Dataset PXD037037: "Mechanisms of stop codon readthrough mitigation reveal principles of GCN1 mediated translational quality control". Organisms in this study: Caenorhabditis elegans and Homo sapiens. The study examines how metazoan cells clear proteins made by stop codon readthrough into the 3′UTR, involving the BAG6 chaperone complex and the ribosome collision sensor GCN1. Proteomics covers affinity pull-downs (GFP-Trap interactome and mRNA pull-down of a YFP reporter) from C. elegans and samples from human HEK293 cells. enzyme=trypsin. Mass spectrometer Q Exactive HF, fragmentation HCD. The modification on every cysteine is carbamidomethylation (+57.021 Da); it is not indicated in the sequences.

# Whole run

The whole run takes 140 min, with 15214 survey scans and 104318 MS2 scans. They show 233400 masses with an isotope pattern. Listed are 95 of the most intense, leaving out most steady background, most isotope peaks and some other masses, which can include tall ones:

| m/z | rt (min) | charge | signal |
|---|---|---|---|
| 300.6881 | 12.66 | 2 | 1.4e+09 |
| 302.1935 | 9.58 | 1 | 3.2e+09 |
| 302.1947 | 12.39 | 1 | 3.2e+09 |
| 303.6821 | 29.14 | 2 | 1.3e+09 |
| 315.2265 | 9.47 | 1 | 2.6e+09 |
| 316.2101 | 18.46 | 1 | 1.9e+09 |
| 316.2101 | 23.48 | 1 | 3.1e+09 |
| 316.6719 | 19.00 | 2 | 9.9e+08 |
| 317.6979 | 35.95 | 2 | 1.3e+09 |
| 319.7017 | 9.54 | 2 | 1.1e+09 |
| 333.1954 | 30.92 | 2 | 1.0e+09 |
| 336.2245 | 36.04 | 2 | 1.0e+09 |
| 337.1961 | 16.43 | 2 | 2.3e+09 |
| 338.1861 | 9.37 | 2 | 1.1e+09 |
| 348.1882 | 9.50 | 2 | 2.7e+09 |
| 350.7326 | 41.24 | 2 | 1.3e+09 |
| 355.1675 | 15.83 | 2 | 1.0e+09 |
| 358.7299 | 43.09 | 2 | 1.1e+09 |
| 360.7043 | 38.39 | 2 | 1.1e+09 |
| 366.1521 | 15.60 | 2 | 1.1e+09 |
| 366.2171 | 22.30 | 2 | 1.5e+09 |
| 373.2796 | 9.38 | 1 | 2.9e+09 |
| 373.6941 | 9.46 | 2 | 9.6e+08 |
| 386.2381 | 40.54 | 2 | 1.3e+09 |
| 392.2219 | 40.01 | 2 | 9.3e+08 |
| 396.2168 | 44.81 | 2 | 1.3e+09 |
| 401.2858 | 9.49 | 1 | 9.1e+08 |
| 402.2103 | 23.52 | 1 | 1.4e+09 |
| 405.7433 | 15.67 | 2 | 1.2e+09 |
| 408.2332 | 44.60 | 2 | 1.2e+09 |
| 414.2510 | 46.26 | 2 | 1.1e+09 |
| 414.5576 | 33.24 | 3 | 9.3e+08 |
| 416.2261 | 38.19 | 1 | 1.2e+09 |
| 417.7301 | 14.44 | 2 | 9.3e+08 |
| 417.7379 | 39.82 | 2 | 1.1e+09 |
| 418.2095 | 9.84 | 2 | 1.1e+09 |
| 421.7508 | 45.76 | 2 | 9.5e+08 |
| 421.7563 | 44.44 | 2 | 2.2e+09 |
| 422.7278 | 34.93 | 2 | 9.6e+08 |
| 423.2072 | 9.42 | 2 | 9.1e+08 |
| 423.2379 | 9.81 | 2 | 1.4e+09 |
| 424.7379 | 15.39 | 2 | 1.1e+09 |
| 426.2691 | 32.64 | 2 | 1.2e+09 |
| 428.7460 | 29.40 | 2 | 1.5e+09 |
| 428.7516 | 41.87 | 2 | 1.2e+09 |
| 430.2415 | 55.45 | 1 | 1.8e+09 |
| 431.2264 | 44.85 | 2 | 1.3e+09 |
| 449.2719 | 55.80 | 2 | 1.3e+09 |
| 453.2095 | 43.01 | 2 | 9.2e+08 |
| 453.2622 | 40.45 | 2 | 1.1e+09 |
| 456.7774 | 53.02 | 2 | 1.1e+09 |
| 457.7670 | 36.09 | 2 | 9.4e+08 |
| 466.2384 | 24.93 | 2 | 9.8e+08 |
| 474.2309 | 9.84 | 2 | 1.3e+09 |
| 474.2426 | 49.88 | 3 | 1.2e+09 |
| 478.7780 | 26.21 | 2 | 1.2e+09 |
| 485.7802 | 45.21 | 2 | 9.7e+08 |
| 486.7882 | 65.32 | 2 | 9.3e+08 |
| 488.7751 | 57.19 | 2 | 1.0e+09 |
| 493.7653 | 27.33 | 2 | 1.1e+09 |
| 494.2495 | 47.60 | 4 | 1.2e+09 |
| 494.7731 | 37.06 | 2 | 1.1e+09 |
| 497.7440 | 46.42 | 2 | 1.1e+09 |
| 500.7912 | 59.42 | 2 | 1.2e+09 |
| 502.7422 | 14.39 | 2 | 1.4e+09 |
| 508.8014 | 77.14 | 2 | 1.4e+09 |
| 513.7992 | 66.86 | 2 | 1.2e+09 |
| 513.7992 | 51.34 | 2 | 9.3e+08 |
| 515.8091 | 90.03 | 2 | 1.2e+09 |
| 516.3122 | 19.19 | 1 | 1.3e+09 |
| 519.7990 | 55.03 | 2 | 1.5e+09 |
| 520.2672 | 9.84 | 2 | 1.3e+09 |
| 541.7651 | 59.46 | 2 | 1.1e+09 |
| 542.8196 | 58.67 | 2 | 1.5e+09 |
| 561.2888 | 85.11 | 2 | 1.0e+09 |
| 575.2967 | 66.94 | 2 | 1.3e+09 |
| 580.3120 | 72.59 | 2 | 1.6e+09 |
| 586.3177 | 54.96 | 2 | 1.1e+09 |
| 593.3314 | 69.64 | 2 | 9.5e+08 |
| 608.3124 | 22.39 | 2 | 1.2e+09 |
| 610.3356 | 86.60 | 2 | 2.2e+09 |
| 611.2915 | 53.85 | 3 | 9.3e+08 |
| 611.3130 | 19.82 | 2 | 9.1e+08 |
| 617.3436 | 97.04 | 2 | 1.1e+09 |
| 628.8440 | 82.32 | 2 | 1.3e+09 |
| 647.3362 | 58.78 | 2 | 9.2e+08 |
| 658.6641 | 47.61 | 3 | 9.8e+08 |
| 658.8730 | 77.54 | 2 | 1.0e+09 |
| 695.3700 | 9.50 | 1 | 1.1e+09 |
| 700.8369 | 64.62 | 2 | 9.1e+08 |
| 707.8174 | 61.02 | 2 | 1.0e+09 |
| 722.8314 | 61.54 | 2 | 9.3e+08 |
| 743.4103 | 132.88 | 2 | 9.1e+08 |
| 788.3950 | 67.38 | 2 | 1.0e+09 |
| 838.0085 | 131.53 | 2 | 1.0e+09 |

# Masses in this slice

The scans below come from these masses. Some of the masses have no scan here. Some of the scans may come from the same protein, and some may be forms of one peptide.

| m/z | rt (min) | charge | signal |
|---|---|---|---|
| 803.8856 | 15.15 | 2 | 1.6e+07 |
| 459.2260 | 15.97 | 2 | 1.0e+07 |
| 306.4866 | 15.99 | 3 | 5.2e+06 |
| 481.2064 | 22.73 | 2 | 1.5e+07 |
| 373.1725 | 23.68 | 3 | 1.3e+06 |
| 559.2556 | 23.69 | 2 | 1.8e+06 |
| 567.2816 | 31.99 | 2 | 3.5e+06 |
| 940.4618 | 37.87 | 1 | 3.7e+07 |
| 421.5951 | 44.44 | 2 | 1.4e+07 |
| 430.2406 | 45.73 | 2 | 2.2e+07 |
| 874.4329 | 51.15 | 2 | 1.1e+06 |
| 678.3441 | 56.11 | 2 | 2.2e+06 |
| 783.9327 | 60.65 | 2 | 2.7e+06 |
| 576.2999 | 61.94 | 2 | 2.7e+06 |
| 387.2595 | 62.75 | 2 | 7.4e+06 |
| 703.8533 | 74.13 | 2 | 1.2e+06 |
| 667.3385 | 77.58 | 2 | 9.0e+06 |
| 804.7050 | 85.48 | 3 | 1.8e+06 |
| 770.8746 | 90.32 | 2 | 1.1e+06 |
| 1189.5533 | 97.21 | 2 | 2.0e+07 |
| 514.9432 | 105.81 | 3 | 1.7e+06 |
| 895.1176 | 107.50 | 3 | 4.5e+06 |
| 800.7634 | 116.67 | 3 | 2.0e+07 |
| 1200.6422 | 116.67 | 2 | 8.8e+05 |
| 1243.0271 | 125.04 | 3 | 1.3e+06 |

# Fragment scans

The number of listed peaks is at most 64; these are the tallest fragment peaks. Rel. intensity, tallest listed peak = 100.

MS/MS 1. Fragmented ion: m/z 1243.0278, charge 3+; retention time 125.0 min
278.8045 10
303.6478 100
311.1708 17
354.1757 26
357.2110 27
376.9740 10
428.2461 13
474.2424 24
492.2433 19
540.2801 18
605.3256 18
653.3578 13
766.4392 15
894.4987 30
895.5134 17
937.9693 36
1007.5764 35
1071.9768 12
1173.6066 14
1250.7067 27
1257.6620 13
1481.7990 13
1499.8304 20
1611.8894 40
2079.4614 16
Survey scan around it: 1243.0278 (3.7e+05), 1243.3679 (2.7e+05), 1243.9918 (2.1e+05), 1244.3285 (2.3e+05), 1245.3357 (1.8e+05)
Assignment: GGINTYIPLISLPLVPGFPYPTAATTAAAFRGAHLR via the M+3 peak (prob. 30%)
Protein: Isoform 6 of RNA binding protein fox-1 homolog 2 (RBFOX2, O43251-6, Homo sapiens) (or a close relative), if the peptide is right
Ions assigned: y16+ (1611.8894)

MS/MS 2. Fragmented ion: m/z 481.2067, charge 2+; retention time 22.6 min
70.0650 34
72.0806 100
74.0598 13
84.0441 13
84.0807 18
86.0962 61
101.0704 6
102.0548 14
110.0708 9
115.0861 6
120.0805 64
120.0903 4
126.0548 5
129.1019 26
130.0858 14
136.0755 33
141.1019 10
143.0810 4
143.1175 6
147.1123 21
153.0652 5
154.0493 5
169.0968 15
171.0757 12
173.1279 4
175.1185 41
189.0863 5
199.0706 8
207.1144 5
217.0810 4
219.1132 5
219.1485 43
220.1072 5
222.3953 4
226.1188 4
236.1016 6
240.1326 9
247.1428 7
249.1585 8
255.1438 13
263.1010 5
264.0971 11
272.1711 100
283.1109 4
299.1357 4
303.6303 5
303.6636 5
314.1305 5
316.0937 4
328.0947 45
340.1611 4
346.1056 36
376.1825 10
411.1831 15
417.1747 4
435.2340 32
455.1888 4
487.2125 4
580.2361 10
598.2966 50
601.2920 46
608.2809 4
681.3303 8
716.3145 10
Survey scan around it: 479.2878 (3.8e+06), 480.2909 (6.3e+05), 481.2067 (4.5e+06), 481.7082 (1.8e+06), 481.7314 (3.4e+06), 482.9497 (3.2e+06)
Assignment: ESM[Oxidation]YYPR (prob. 98%)
Protein: Ganglioside-induced differentiation-associated protein 1 (GDAP1, Q8TB36, Homo sapiens)
Ions assigned: y2+ (272.1711); y4+ (598.2966); y1+ (175.1185); b3-H2O+ (346.1056); immonium P (70.0650); immonium Y (136.0755); y3+ (435.2340); a1+ (102.0548); y2-NH3+ (255.1438); immonium E-H2O (84.0441); y5-CH4SO+ (681.3303); b2-H2O+ (199.0706); a2+ (189.0863); b2+ (217.0810)

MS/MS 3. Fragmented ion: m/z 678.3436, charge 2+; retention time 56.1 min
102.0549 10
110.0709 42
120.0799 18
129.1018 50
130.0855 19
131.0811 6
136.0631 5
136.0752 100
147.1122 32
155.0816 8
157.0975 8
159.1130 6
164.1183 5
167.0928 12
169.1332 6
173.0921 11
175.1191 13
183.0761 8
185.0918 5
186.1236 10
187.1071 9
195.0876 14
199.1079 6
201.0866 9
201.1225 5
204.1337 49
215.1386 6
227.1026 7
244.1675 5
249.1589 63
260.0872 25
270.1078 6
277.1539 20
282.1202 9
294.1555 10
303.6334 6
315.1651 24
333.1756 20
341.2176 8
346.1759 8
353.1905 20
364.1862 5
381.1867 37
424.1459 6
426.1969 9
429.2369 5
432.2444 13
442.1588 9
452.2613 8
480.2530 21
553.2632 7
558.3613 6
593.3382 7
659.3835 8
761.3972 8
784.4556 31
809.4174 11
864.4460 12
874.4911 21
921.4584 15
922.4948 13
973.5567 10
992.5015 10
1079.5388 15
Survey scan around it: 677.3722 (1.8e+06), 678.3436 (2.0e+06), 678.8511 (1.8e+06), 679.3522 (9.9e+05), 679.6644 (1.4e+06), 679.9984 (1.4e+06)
Assignment: YLSAGPTLQYDK (prob. 99%)
Protein: Vang-like protein 1 (VANGL1, Q8TAA9, Homo sapiens)
Ions assigned: immonium Y (136.0752); a2+ (249.1589); y1-H2O+ (129.1018); y1+ (147.1122); b2+ (277.1539); y1-NH3+ (130.0855); y10+ (1079.5388); y8+ (921.4584); y7+ (864.4460); y9+ (992.5015); b3-H2O+ (346.1759); y4+ (553.2632); b3+ (364.1862)

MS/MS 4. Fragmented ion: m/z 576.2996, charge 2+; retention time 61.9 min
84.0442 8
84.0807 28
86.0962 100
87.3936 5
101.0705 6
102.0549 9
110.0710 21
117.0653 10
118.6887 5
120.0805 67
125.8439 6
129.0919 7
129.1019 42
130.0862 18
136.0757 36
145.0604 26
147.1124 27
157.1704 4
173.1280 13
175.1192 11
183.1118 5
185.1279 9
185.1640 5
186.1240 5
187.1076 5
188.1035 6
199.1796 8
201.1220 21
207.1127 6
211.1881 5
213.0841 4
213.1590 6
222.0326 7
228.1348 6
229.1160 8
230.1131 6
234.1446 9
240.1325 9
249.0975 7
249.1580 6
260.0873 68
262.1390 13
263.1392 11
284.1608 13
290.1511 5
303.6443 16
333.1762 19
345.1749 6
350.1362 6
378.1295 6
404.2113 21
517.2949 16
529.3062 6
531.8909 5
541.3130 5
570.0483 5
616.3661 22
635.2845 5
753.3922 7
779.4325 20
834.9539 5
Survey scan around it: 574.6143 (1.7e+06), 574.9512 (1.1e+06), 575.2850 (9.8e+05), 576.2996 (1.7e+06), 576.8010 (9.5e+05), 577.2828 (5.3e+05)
Assignment: SGDLYVLAADK (prob. 99%)
Protein: Isoleucine--tRNA ligase, mitochondrial (IARS2, Q9NSE4, Homo sapiens)
Ions assigned: immonium L/I (86.0962); b3+ (260.0873); y1-H2O+ (129.1019); immonium Y (136.0757); immonium K-NH3 (84.0807); y1+ (147.1124); b2+ (145.0604); y6+ (616.3661); y4+ (404.2113); internal-DL-CO (201.1220); y7+ (779.4325); y3+ (333.1762); y1-NH3+ (130.0862); y5+ (517.2949); y2+ (262.1390); internal-YV (263.1392); a2+ (117.0653); internal-LA (185.1279); internal-DL (229.1160); internal-VL (213.1590); internal-VL-CO (185.1640)

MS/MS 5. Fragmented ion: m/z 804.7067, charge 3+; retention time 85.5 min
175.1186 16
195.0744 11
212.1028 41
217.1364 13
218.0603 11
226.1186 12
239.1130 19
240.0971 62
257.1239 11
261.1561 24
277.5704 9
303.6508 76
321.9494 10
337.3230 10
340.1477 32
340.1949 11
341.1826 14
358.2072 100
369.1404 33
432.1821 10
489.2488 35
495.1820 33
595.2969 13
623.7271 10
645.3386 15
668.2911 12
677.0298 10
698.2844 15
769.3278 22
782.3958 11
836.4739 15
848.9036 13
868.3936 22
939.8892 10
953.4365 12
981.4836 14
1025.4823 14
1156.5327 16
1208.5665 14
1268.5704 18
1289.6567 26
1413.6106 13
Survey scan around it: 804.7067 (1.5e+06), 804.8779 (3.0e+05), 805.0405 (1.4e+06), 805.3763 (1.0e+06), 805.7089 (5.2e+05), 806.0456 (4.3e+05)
Assignment: QQECGIAVLEQMENHGVMPNK (prob. 99%)
Protein: Evolutionarily conserved signaling intermediate in Toll pathway, mitochondrial (ECSIT, Q9BQ95, Homo sapiens)
Ions assigned: y3+ (358.2072); b2-NH3+ (240.0971); internal-PN (212.1028); y4+ (489.2488); b3-NH3+ (369.1404); y2+ (261.1561); b7-H2O+ (769.3278); b8-H2O+ (868.3936); b2-H2O+ (239.1130); y10+ (1156.5327); b6-H2O+ (698.2844); y6+ (645.3386); y9+ (1025.4823); y3-NH3+ (341.1826); b9-H2O+ (981.4836); y12+ (1413.6106); y15++ (848.9036); b17-H2O++ (953.4365); y3-H2O+ (340.1949); b2+ (257.1239); internal-CG (218.0603); y7+ (782.3958)

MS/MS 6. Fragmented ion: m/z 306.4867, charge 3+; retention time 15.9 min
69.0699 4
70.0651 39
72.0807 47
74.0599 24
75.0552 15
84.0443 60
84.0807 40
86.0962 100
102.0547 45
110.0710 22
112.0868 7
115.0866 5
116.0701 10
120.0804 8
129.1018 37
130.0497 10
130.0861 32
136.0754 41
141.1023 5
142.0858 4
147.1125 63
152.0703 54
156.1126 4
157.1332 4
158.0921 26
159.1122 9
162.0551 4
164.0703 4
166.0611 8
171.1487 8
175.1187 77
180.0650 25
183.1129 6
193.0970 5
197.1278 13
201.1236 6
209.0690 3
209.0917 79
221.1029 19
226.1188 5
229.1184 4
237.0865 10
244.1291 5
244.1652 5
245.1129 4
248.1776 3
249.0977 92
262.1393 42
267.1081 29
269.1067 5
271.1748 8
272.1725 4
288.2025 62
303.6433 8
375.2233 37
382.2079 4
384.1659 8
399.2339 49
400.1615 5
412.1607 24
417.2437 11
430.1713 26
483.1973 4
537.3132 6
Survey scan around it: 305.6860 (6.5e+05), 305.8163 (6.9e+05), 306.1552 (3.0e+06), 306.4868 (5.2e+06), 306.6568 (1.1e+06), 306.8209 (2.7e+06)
Assignment: EHYAELR (prob. 99%)
Protein: Nucleoside diphosphate kinase 3 (NME3, Q13232, Homo sapiens)
Ions assigned: immonium L/I (86.0962); b2-H2O+ (249.0977); y1+ (175.1187); y2+ (288.2025); immonium E-H2O (84.0443); y3-H2O+ (399.2339); a1+ (102.0547); immonium Y (136.0754); b2+ (267.1081); b3+ (430.1713); y1-NH3+ (158.0921); b3-H2O+ (412.1607); immonium H (110.0710); y3+ (417.2437); y2-NH3+ (271.1748); immonium R-NH3 (112.0868); b4-H2O+ (483.1973)

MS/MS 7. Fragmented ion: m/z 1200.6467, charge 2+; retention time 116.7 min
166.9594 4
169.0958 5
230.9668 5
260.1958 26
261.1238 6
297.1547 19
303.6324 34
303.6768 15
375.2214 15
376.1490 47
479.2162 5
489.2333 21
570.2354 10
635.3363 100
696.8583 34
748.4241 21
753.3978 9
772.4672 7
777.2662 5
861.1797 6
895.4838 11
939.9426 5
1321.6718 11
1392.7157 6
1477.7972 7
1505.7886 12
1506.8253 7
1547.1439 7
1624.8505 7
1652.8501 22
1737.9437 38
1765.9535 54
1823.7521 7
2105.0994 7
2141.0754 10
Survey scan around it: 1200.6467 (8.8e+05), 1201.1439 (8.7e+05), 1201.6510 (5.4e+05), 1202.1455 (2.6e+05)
Assignment: PAQPALSREELEALFLPYDLK (prob. 90%)
Protein: RNA cytidine acetyltransferase (NAT10, Q9H0A0, Homo sapiens)
Ions assigned: y5+ (635.3363); b16+ (1765.9535); internal-PYD (376.1490); a16+ (1737.9437); b13++ (696.8583); y2+ (260.1958); b15+ (1652.8501); y6+ (748.4241); internal-LPYD (489.2333); b3+ (297.1547); y3+ (375.2214); b14+ (1505.7886); y7+ (895.4838); b12+ (1321.6718); b19+ (2141.0754); b14++ (753.3978); a14+ (1477.7972); b13+ (1392.7157); internal-PY (261.1238); b2+ (169.0958)

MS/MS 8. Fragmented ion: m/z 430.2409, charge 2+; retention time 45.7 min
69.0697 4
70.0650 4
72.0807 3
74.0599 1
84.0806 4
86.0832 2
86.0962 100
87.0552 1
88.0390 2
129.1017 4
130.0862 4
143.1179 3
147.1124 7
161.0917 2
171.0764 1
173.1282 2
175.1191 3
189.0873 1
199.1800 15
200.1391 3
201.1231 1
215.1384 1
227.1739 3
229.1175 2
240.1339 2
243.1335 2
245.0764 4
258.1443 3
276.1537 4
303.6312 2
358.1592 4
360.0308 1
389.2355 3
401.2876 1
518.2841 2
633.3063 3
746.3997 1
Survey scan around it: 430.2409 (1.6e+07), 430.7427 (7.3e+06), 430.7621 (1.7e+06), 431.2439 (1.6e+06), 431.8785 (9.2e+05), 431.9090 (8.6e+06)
Assignment: ILDELEK (prob. 45%); LLDEIEK (prob. 45%)
Protein: Ganglioside-induced differentiation-associated protein 1 (GDAP1, Q8TB36, Homo sapiens) (or a close relative)
Ions assigned for the first candidate: immonium L/I (86.0962); a2+ (199.1800); y1+ (147.1124); internal-LDE (358.1592); y2+ (276.1537); y1-H2O+ (129.1017); internal-DE (245.0764); y1-NH3+ (130.0862); immonium K-NH3 (84.0806); y2-H2O+ (258.1443); y5+ (633.3063); y3+ (389.2355); b2+ (227.1739); internal-EL (243.1335); immonium D (88.0390); y4+ (518.2841); internal-LD (229.1175); internal-LD-CO (201.1231); internal-EL-CO (215.1384); y6+ (746.3997)

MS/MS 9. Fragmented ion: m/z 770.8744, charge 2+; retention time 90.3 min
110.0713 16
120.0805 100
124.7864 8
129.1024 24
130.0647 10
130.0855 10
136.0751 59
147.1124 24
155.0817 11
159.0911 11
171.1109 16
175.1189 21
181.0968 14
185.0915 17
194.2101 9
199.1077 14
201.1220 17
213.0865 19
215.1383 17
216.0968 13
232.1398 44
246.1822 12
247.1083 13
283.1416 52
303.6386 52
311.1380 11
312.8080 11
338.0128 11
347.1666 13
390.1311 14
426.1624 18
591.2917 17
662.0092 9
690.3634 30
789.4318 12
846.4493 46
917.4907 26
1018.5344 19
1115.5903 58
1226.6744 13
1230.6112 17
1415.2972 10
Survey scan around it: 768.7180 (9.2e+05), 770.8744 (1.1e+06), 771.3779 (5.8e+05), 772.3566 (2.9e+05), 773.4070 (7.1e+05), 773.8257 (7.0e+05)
Assignment: FYDPTAGVVMLDGR (prob. 99%)
Protein: Mitochondrial potassium channel ATP-binding subunit (ABCB8, Q9NUT2, Homo sapiens)
Ions assigned: immonium F (120.0805); immonium Y (136.0751); y11+ (1115.5903); a2+ (283.1416); y8+ (846.4493); y2+ (232.1398); y6+ (690.3634); y9+ (917.4907); y1+ (175.1189); y10+ (1018.5344); internal-DP (213.0865); b3+ (426.1624); y12+ (1230.6112); y5+ (591.2917); internal-DP-CO (185.0915); internal-PT-CO (171.1109); internal-PT (199.1077); internal-PT-H2O (181.0968); y3+ (347.1666); y7+ (789.4318); b2+ (311.1380)

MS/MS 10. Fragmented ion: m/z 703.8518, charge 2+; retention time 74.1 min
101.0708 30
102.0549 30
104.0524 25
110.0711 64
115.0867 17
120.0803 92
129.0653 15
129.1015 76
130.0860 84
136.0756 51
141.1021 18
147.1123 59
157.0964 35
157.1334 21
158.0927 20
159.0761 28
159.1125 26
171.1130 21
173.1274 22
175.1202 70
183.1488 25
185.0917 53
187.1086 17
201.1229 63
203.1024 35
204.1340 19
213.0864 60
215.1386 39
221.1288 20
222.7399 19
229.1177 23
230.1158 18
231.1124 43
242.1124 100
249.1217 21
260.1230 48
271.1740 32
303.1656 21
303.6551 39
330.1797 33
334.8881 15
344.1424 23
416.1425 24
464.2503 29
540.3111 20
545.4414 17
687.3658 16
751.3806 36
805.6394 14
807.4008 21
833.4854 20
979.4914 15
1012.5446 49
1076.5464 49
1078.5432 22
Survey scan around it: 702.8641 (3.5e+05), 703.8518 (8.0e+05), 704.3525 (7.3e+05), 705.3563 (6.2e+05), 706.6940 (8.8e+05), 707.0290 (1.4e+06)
Assignment: TTGAPDITWGM[Oxidation]LK (prob. 99%)
Protein: Periphilin-1 (PPHLN1, Q8NEY8, Homo sapiens)
Ions assigned: b3-H2O+ (242.1124); y1-NH3+ (130.0860); y1-H2O+ (129.1015); y1+ (147.1123); b2-H2O+ (185.0917); y9+ (1076.5464); y9-CH4SO+ (1012.5446); b3+ (260.1230); y6+ (751.3806); b2+ (203.1024); y4+ (464.2503); immonium M (104.0524); y8+ (979.4914)

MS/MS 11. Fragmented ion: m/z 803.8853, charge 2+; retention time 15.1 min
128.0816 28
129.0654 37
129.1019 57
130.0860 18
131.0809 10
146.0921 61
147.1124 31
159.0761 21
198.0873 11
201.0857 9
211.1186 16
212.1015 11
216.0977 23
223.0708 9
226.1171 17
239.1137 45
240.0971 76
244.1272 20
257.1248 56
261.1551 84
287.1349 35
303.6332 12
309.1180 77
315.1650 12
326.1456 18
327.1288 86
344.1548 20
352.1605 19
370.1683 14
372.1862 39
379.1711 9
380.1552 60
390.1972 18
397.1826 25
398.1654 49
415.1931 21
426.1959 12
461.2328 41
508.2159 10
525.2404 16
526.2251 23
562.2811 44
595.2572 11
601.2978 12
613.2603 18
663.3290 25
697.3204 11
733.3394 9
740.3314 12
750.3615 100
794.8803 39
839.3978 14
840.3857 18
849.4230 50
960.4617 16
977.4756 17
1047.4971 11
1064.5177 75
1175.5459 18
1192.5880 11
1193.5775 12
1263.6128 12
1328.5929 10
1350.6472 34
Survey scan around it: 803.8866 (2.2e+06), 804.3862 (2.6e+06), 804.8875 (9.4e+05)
Assignment: QQSAQSQVSTTAENK (prob. 99%)
Protein: RNA cytidine acetyltransferase (NAT10, Q9H0A0, Homo sapiens)
Ions assigned: y7+ (750.3615); b3-NH3+ (327.1288); y2+ (261.1551); b2-NH3+ (240.0971); y10+ (1064.5177); y1-H2O+ (129.1019); b2+ (257.1248); y8+ (849.4230); b4-NH3+ (398.1654); b2-H2O+ (239.1137); y5+ (562.2811); y4+ (461.2328); y3-H2O+ (372.1862); precursor-H2O++ (794.8803); internal-QSA (287.1349); y13+ (1350.6472); y1+ (147.1124); b4-H2O+ (397.1826); y6+ (663.3290); b5-NH3+ (526.2251); internal-QS (216.0977); b4+ (415.1931); internal-SA (159.0761); b3+ (344.1548); y2-NH3+ (244.1272); b8-NH3+ (840.3857); b3-H2O+ (326.1456); b6-NH3+ (613.2603); y11-NH3+ (1175.5459); y3+ (390.1972); y1-NH3+ (130.0860); b5-H2O+ (525.2404); y9-NH3+ (960.4617); b8-H2O+ (839.3978); b7-H2O+ (740.3314); y12+ (1263.6128); internal-SQV (315.1650); y11+ (1192.5880); y10-NH3+ (1047.4971); internal-QS-H2O (198.0873); b13-H2O+ (1328.5929); internal-SA-CO (131.0809); internal-AE (201.0857); y7-NH3+ (733.3394)

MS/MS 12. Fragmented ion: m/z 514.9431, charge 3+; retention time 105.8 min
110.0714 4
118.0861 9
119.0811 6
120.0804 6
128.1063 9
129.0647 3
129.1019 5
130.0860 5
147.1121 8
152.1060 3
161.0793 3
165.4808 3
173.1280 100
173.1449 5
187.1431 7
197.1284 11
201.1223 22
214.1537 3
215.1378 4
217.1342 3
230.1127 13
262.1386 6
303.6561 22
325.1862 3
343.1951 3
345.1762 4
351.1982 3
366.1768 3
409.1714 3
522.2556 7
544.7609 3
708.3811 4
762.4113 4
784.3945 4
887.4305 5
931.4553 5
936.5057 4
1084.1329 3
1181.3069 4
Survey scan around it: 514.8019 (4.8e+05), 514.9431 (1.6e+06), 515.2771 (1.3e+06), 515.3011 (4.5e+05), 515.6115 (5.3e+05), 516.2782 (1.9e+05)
Assignment: SILTQIDHILM[Oxidation]DK (prob. 99%)
Protein: Protein AATF (AATF, Q9NY61, Homo sapiens)
Ions assigned: a2+ (173.1280); b2+ (201.1223); internal-TQ (230.1127); internal-LT-H2O (197.1284); y1+ (147.1121); internal-LT-CO (187.1431); y4+ (522.2556); y2+ (262.1386); y1-H2O+ (129.1019); y1-NH3+ (130.0860); y7+ (887.4305); immonium H (110.0714); internal-LT (215.1378); y3-CH4SO+ (345.1762); y8-CH4SO+ (936.5057); y3+ (409.1714); internal-IDH (366.1768); internal-LTQ-H2O (325.1862); internal-LTQ (343.1951)

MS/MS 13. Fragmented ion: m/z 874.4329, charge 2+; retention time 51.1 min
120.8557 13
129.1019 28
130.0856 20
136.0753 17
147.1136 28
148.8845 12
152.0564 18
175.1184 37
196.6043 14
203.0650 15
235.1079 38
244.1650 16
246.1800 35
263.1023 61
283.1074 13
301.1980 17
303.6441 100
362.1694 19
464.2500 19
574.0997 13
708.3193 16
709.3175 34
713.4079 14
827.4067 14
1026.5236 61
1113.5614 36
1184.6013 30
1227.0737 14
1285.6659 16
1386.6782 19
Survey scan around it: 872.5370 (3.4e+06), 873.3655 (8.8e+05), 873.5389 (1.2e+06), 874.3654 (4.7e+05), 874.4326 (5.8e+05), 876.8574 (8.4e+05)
Assignment: DFVTTASPSLQHTTSR (prob. 99%)
Protein: Protein hinderin (KIAA1328, Q86T90, Homo sapiens)
Ions assigned: b2+ (263.1023); y9+ (1026.5236); a2+ (235.1079); y1+ (175.1184); y10+ (1113.5614); y11+ (1184.6013); b3+ (362.1694); y13+ (1386.6782); y4+ (464.2500); y12+ (1285.6659)

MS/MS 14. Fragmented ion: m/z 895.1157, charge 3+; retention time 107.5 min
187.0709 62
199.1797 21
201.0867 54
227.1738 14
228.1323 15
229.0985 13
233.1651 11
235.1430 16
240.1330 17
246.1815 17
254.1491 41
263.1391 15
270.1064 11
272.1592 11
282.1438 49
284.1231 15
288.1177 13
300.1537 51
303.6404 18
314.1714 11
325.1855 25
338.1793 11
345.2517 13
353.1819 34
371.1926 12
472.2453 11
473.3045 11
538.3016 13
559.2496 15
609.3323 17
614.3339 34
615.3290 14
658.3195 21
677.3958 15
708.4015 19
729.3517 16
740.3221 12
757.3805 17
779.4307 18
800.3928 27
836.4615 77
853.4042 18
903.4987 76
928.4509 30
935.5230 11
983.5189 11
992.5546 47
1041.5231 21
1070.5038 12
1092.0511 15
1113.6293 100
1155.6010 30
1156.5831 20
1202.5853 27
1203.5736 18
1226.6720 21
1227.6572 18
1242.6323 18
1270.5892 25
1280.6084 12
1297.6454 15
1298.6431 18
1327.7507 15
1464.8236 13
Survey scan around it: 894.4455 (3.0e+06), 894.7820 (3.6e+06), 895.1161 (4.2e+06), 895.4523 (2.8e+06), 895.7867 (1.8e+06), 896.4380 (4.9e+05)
Assignment: VYTADPYHALAPAASYGVGAVASLYR (prob. 90%)
Protein: Isoform 6 of RNA binding protein fox-1 homolog 2 (RBFOX2, O43251-6, Homo sapiens) (or a close relative)
Ions assigned: y8+ (836.4615); y10+ (992.5546); internal-ASL-H2O (254.1491); y11+ (1155.6010); b11+ (1202.5853); y6+ (708.4015); y12+ (1242.6323); y7+ (779.4307); y5+ (609.3323); internal-APA (240.1330); a2+ (235.1430); b2+ (263.1391); internal-VGA (228.1323); internal-ADP (284.1231); y4+ (538.3016); internal-TAD (288.1177); internal-ASL (272.1592); y2+ (338.1793); y9+ (935.5230); internal-TAD-H2O (270.1064)
Likely co-fragmented peptide: LLNNGDKWEAEIAANIQADYLYR/3 at m/z 894.12, with b2+ (227.1738); y5+ (729.3517); y6+ (800.3928); y7+ (928.4509); y11+ (1297.6454)

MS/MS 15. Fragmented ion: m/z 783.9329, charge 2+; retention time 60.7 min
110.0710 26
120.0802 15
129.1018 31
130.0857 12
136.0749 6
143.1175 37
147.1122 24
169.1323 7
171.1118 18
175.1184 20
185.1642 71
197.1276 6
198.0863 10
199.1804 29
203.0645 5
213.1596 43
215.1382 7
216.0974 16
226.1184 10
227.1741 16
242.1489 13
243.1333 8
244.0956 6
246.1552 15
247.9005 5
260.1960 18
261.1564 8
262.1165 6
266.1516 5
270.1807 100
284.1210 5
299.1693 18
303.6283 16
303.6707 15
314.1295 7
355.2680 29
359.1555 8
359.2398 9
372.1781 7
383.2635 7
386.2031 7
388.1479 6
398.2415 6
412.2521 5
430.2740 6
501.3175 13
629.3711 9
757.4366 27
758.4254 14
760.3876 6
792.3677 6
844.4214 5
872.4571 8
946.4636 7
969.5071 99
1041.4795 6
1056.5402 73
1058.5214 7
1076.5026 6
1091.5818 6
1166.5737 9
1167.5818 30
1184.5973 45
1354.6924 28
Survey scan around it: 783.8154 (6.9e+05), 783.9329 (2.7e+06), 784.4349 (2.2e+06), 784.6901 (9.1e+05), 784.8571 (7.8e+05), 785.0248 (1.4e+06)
Assignment: IVGIQSPDQQAALAR (prob. 99%)
Protein: Evolutionarily conserved signaling intermediate in Toll pathway, mitochondrial (ECSIT, Q9BQ95, Homo sapiens)
Ions assigned: b3+ (270.1807); y9+ (969.5071); y10+ (1056.5402); a2+ (185.1642); y11+ (1184.5973); b2+ (213.1596); internal-GI-CO (143.1175); y11-NH3+ (1167.5818); a4+ (355.2680); y13+ (1354.6924); y7+ (757.4366); y1+ (175.1184); internal-GIQ (299.1693); internal-GI (171.1118); internal-QS (216.0974); y2+ (246.1552); y5+ (501.3175); internal-IQ (242.1489); internal-QS-H2O (198.0863); y6+ (629.3711); y3+ (359.2398); y8+ (872.4571); internal-GIQS (386.2031); b4+ (383.2635); y4+ (430.2740); internal-VGIQ (398.2415)

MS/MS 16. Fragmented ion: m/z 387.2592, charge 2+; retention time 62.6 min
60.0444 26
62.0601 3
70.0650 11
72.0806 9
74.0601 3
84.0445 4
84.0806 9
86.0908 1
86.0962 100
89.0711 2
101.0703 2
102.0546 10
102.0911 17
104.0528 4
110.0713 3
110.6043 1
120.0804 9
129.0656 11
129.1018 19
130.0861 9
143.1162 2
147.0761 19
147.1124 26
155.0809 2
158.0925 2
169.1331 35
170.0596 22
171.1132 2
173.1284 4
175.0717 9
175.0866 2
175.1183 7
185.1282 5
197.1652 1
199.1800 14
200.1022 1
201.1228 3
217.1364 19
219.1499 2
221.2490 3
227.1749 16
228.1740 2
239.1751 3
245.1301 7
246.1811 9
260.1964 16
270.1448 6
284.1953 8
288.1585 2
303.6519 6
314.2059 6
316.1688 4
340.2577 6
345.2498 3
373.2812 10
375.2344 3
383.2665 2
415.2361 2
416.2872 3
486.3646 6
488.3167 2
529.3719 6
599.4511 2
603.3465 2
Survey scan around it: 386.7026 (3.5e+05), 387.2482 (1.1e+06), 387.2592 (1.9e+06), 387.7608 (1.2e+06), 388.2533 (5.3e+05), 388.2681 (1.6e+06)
Assignment: SSLIILK (prob. 35%); SSILIIK (prob. 35%)
Protein: Titin (TTN, Q8WZ42, Homo sapiens) (or a close relative), if the peptide is right
Ions assigned for the first candidate: immonium L/I (86.0962); a1+ (60.0444); y1+ (147.1124); y1-H2O+ (129.1018); a2+ (147.0761); y2+ (260.1964); internal-LI (227.1749); internal-LI-CO (199.1800); y3+ (373.2812); y1-NH3+ (130.0861); b2+ (175.0717); immonium K-NH3 (84.0806); b3-H2O+ (270.1448); internal-LII (340.2577); y4+ (486.3646); internal-SLI (314.2059); internal-SL-CO (173.1284); internal-SL (201.1228); b3+ (288.1585); y5+ (599.4511)

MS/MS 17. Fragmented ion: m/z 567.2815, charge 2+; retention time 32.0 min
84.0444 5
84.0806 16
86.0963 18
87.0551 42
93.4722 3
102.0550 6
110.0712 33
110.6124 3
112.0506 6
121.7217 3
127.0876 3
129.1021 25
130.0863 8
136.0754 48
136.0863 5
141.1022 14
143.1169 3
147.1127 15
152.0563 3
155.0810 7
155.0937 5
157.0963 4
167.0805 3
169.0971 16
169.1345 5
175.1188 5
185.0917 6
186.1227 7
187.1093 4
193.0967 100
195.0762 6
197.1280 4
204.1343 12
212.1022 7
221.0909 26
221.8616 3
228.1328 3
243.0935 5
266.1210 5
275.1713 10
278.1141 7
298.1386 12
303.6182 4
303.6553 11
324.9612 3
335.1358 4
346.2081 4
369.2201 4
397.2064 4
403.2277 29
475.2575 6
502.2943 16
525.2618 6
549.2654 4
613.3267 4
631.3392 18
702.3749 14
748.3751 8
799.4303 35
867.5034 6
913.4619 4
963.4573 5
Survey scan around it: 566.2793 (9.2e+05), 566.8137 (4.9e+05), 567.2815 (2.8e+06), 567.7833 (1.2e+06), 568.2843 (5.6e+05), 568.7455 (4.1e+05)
Assignment: GYNPAEVGAAGK (prob. 99%)
Protein: Translation initiation factor eIF2B subunit epsilon (EIF2B5, Q13144, Homo sapiens)
Ions assigned: a2+ (193.0967); immonium Y (136.0754); immonium N (87.0551); y9+ (799.4303); y5+ (403.2277); b2+ (221.0909); y1-H2O+ (129.1021); y7+ (631.3392); immonium K-NH3 (84.0806); y6+ (502.2943); internal-PA (169.0971); y1+ (147.1127); internal-PA-CO (141.1022); y8+ (702.3749); y2+ (204.1343); internal-PAE (298.1386); y3+ (275.1713); y1-NH3+ (130.0863); y2-H2O+ (186.1227); internal-YN (278.1141); internal-NP (212.1022); immonium E (102.0550); internal-PAEVGA (525.2618); immonium E-H2O (84.0444); y7-H2O+ (613.3267); y10+ (913.4619); internal-PAEV (397.2064); internal-VG (157.0963); y4+ (346.2081); b3+ (335.1358); y2-NH3+ (187.1093); internal-VGA (228.1328)

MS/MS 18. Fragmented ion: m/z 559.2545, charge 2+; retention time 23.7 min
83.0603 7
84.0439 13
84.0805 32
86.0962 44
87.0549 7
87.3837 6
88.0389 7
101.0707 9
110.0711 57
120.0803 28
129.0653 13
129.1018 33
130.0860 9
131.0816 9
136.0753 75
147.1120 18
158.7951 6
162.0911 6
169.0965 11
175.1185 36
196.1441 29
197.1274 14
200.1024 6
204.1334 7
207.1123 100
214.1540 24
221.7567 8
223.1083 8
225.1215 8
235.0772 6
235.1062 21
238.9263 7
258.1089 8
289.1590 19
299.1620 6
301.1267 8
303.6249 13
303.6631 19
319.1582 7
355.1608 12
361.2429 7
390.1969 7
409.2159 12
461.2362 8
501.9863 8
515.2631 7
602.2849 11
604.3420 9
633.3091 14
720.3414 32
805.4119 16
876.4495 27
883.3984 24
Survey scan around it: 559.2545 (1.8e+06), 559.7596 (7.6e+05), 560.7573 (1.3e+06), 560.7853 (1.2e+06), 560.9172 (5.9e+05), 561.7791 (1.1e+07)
Assignment: SFYSSHYAR (prob. 99%)
Protein: Periphilin-1 (PPHLN1, Q8NEY8, Homo sapiens)
Ions assigned: a2+ (207.1123); immonium Y (136.0753); immonium H (110.0711); y1+ (175.1185); y6+ (720.3414); immonium F (120.0803); y7+ (883.3984); b2+ (235.1062); y5+ (633.3091); y3+ (409.2159); internal-HY (301.1267)

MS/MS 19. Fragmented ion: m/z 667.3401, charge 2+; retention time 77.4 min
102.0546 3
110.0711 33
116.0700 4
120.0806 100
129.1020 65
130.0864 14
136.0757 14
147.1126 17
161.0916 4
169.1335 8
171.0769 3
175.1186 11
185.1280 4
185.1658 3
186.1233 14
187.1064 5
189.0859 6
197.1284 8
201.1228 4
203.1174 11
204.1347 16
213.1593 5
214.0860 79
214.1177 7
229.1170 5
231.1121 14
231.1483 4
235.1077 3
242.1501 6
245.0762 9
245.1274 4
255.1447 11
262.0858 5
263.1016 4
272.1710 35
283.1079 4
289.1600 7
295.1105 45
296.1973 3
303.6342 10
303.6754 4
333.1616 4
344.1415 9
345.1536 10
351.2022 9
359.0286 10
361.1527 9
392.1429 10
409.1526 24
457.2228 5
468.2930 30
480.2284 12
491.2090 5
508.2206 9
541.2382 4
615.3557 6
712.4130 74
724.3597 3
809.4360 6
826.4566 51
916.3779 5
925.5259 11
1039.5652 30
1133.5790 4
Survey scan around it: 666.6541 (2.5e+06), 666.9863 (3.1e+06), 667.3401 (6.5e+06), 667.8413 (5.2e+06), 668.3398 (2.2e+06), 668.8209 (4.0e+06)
Assignment: FM[Oxidation]NVNPFPVPR (prob. 99%)
Protein: Evolutionarily conserved signaling intermediate in Toll pathway, mitochondrial (ECSIT, Q9BQ95, Homo sapiens)
Ions assigned: immonium F (120.0806); y6+ (712.4130); y7+ (826.4566); b2+ (295.1105); y2+ (272.1710); y4+ (468.2930); y9+ (1039.5652); b3+ (409.1526); internal-NV-CO (186.1233); b2-CH4SO+ (231.1121); a4+ (480.2284); y2-NH3+ (255.1447); y8+ (925.5259); y1+ (175.1186); b3-CH4SO+ (345.1536); b4+ (508.2206); internal-M[Oxidation]NV (361.1527); internal-PV-CO (169.1335); internal-PV (197.1284); internal-NV (214.1177); y7-NH3+ (809.4360); y5+ (615.3557); internal-M[Oxidation]N (262.0858); internal-PF (245.1274)

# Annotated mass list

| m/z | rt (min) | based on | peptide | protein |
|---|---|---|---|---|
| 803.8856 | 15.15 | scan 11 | QQSAQSQVSTTAENK | NAT10 |
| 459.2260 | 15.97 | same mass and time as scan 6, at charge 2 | EHYAELR | NME3 |
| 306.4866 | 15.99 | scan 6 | EHYAELR | NME3 |
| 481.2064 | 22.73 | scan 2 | ESM[Oxidation]YYPR | GDAP1 |
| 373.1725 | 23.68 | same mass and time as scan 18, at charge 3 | SFYSSHYAR | PPHLN1 |
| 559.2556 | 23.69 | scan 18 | SFYSSHYAR | PPHLN1 |
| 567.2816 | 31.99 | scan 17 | GYNPAEVGAAGK | EIF2B5 |
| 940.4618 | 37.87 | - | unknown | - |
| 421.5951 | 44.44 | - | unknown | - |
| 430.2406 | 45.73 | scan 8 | ILDELEK (I or L uncertain) | GDAP1 (or a close relative) |
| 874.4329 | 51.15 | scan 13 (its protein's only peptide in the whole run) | DFVTTASPSLQHTTSR | KIAA1328 (rests on one peptide) |
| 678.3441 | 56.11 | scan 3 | YLSAGPTLQYDK | VANGL1 |
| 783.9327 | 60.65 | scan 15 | IVGIQSPDQQAALAR | ECSIT |
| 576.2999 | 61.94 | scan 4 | SGDLYVLAADK | IARS2 |
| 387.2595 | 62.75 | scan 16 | SSLIILK (only a guess) | TTN (or a close relative), if the peptide is right |
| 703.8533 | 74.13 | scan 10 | TTGAPDITWGM[Oxidation]LK | PPHLN1 |
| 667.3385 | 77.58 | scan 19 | FM[Oxidation]NVNPFPVPR | ECSIT |
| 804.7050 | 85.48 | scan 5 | QQECGIAVLEQMENHGVMPNK | ECSIT |
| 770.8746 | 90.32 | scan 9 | FYDPTAGVVMLDGR | ABCB8 |
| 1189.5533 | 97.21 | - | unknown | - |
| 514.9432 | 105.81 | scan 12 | SILTQIDHILM[Oxidation]DK | AATF |
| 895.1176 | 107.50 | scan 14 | VYTADPYHALAPAASYGVGAVASLYR | RBFOX2 (or a close relative) |
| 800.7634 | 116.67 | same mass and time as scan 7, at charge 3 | PAQPALSREELEALFLPYDLK | NAT10 |
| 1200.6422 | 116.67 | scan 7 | PAQPALSREELEALFLPYDLK | NAT10 |
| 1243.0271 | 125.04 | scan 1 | GGINTYIPLISLPLVPGFPYPTAATTAAAFRGAHLR via the M+3 peak (only a guess) | RBFOX2 (or a close relative), if the peptide is right |

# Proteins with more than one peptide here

- Scans 2 and 8: 2 peptides of Ganglioside-induced differentiation-associated protein 1 (GDAP1, Q8TB36, Homo sapiens). These scans cover residues 114-120 and 208-214 of its 358 residues. 1 of the peptides could also come from a close relative.
- Scans 5, 15 and 19: 3 peptides of Evolutionarily conserved signaling intermediate in Toll pathway, mitochondrial (ECSIT, Q9BQ95, Homo sapiens). These scans cover residues 157-177, 207-217 and 264-278 of its 431 residues.
- Scans 7 and 11: 2 peptides of RNA cytidine acetyltransferase (NAT10, Q9H0A0, Homo sapiens). These scans cover residues 433-447 and 803-823 of its 1025 residues.
- Scans 10 and 18: 2 peptides of Periphilin-1 (PPHLN1, Q8NEY8, Homo sapiens). These scans cover residues 110-118 and 402-414 of its 458 residues.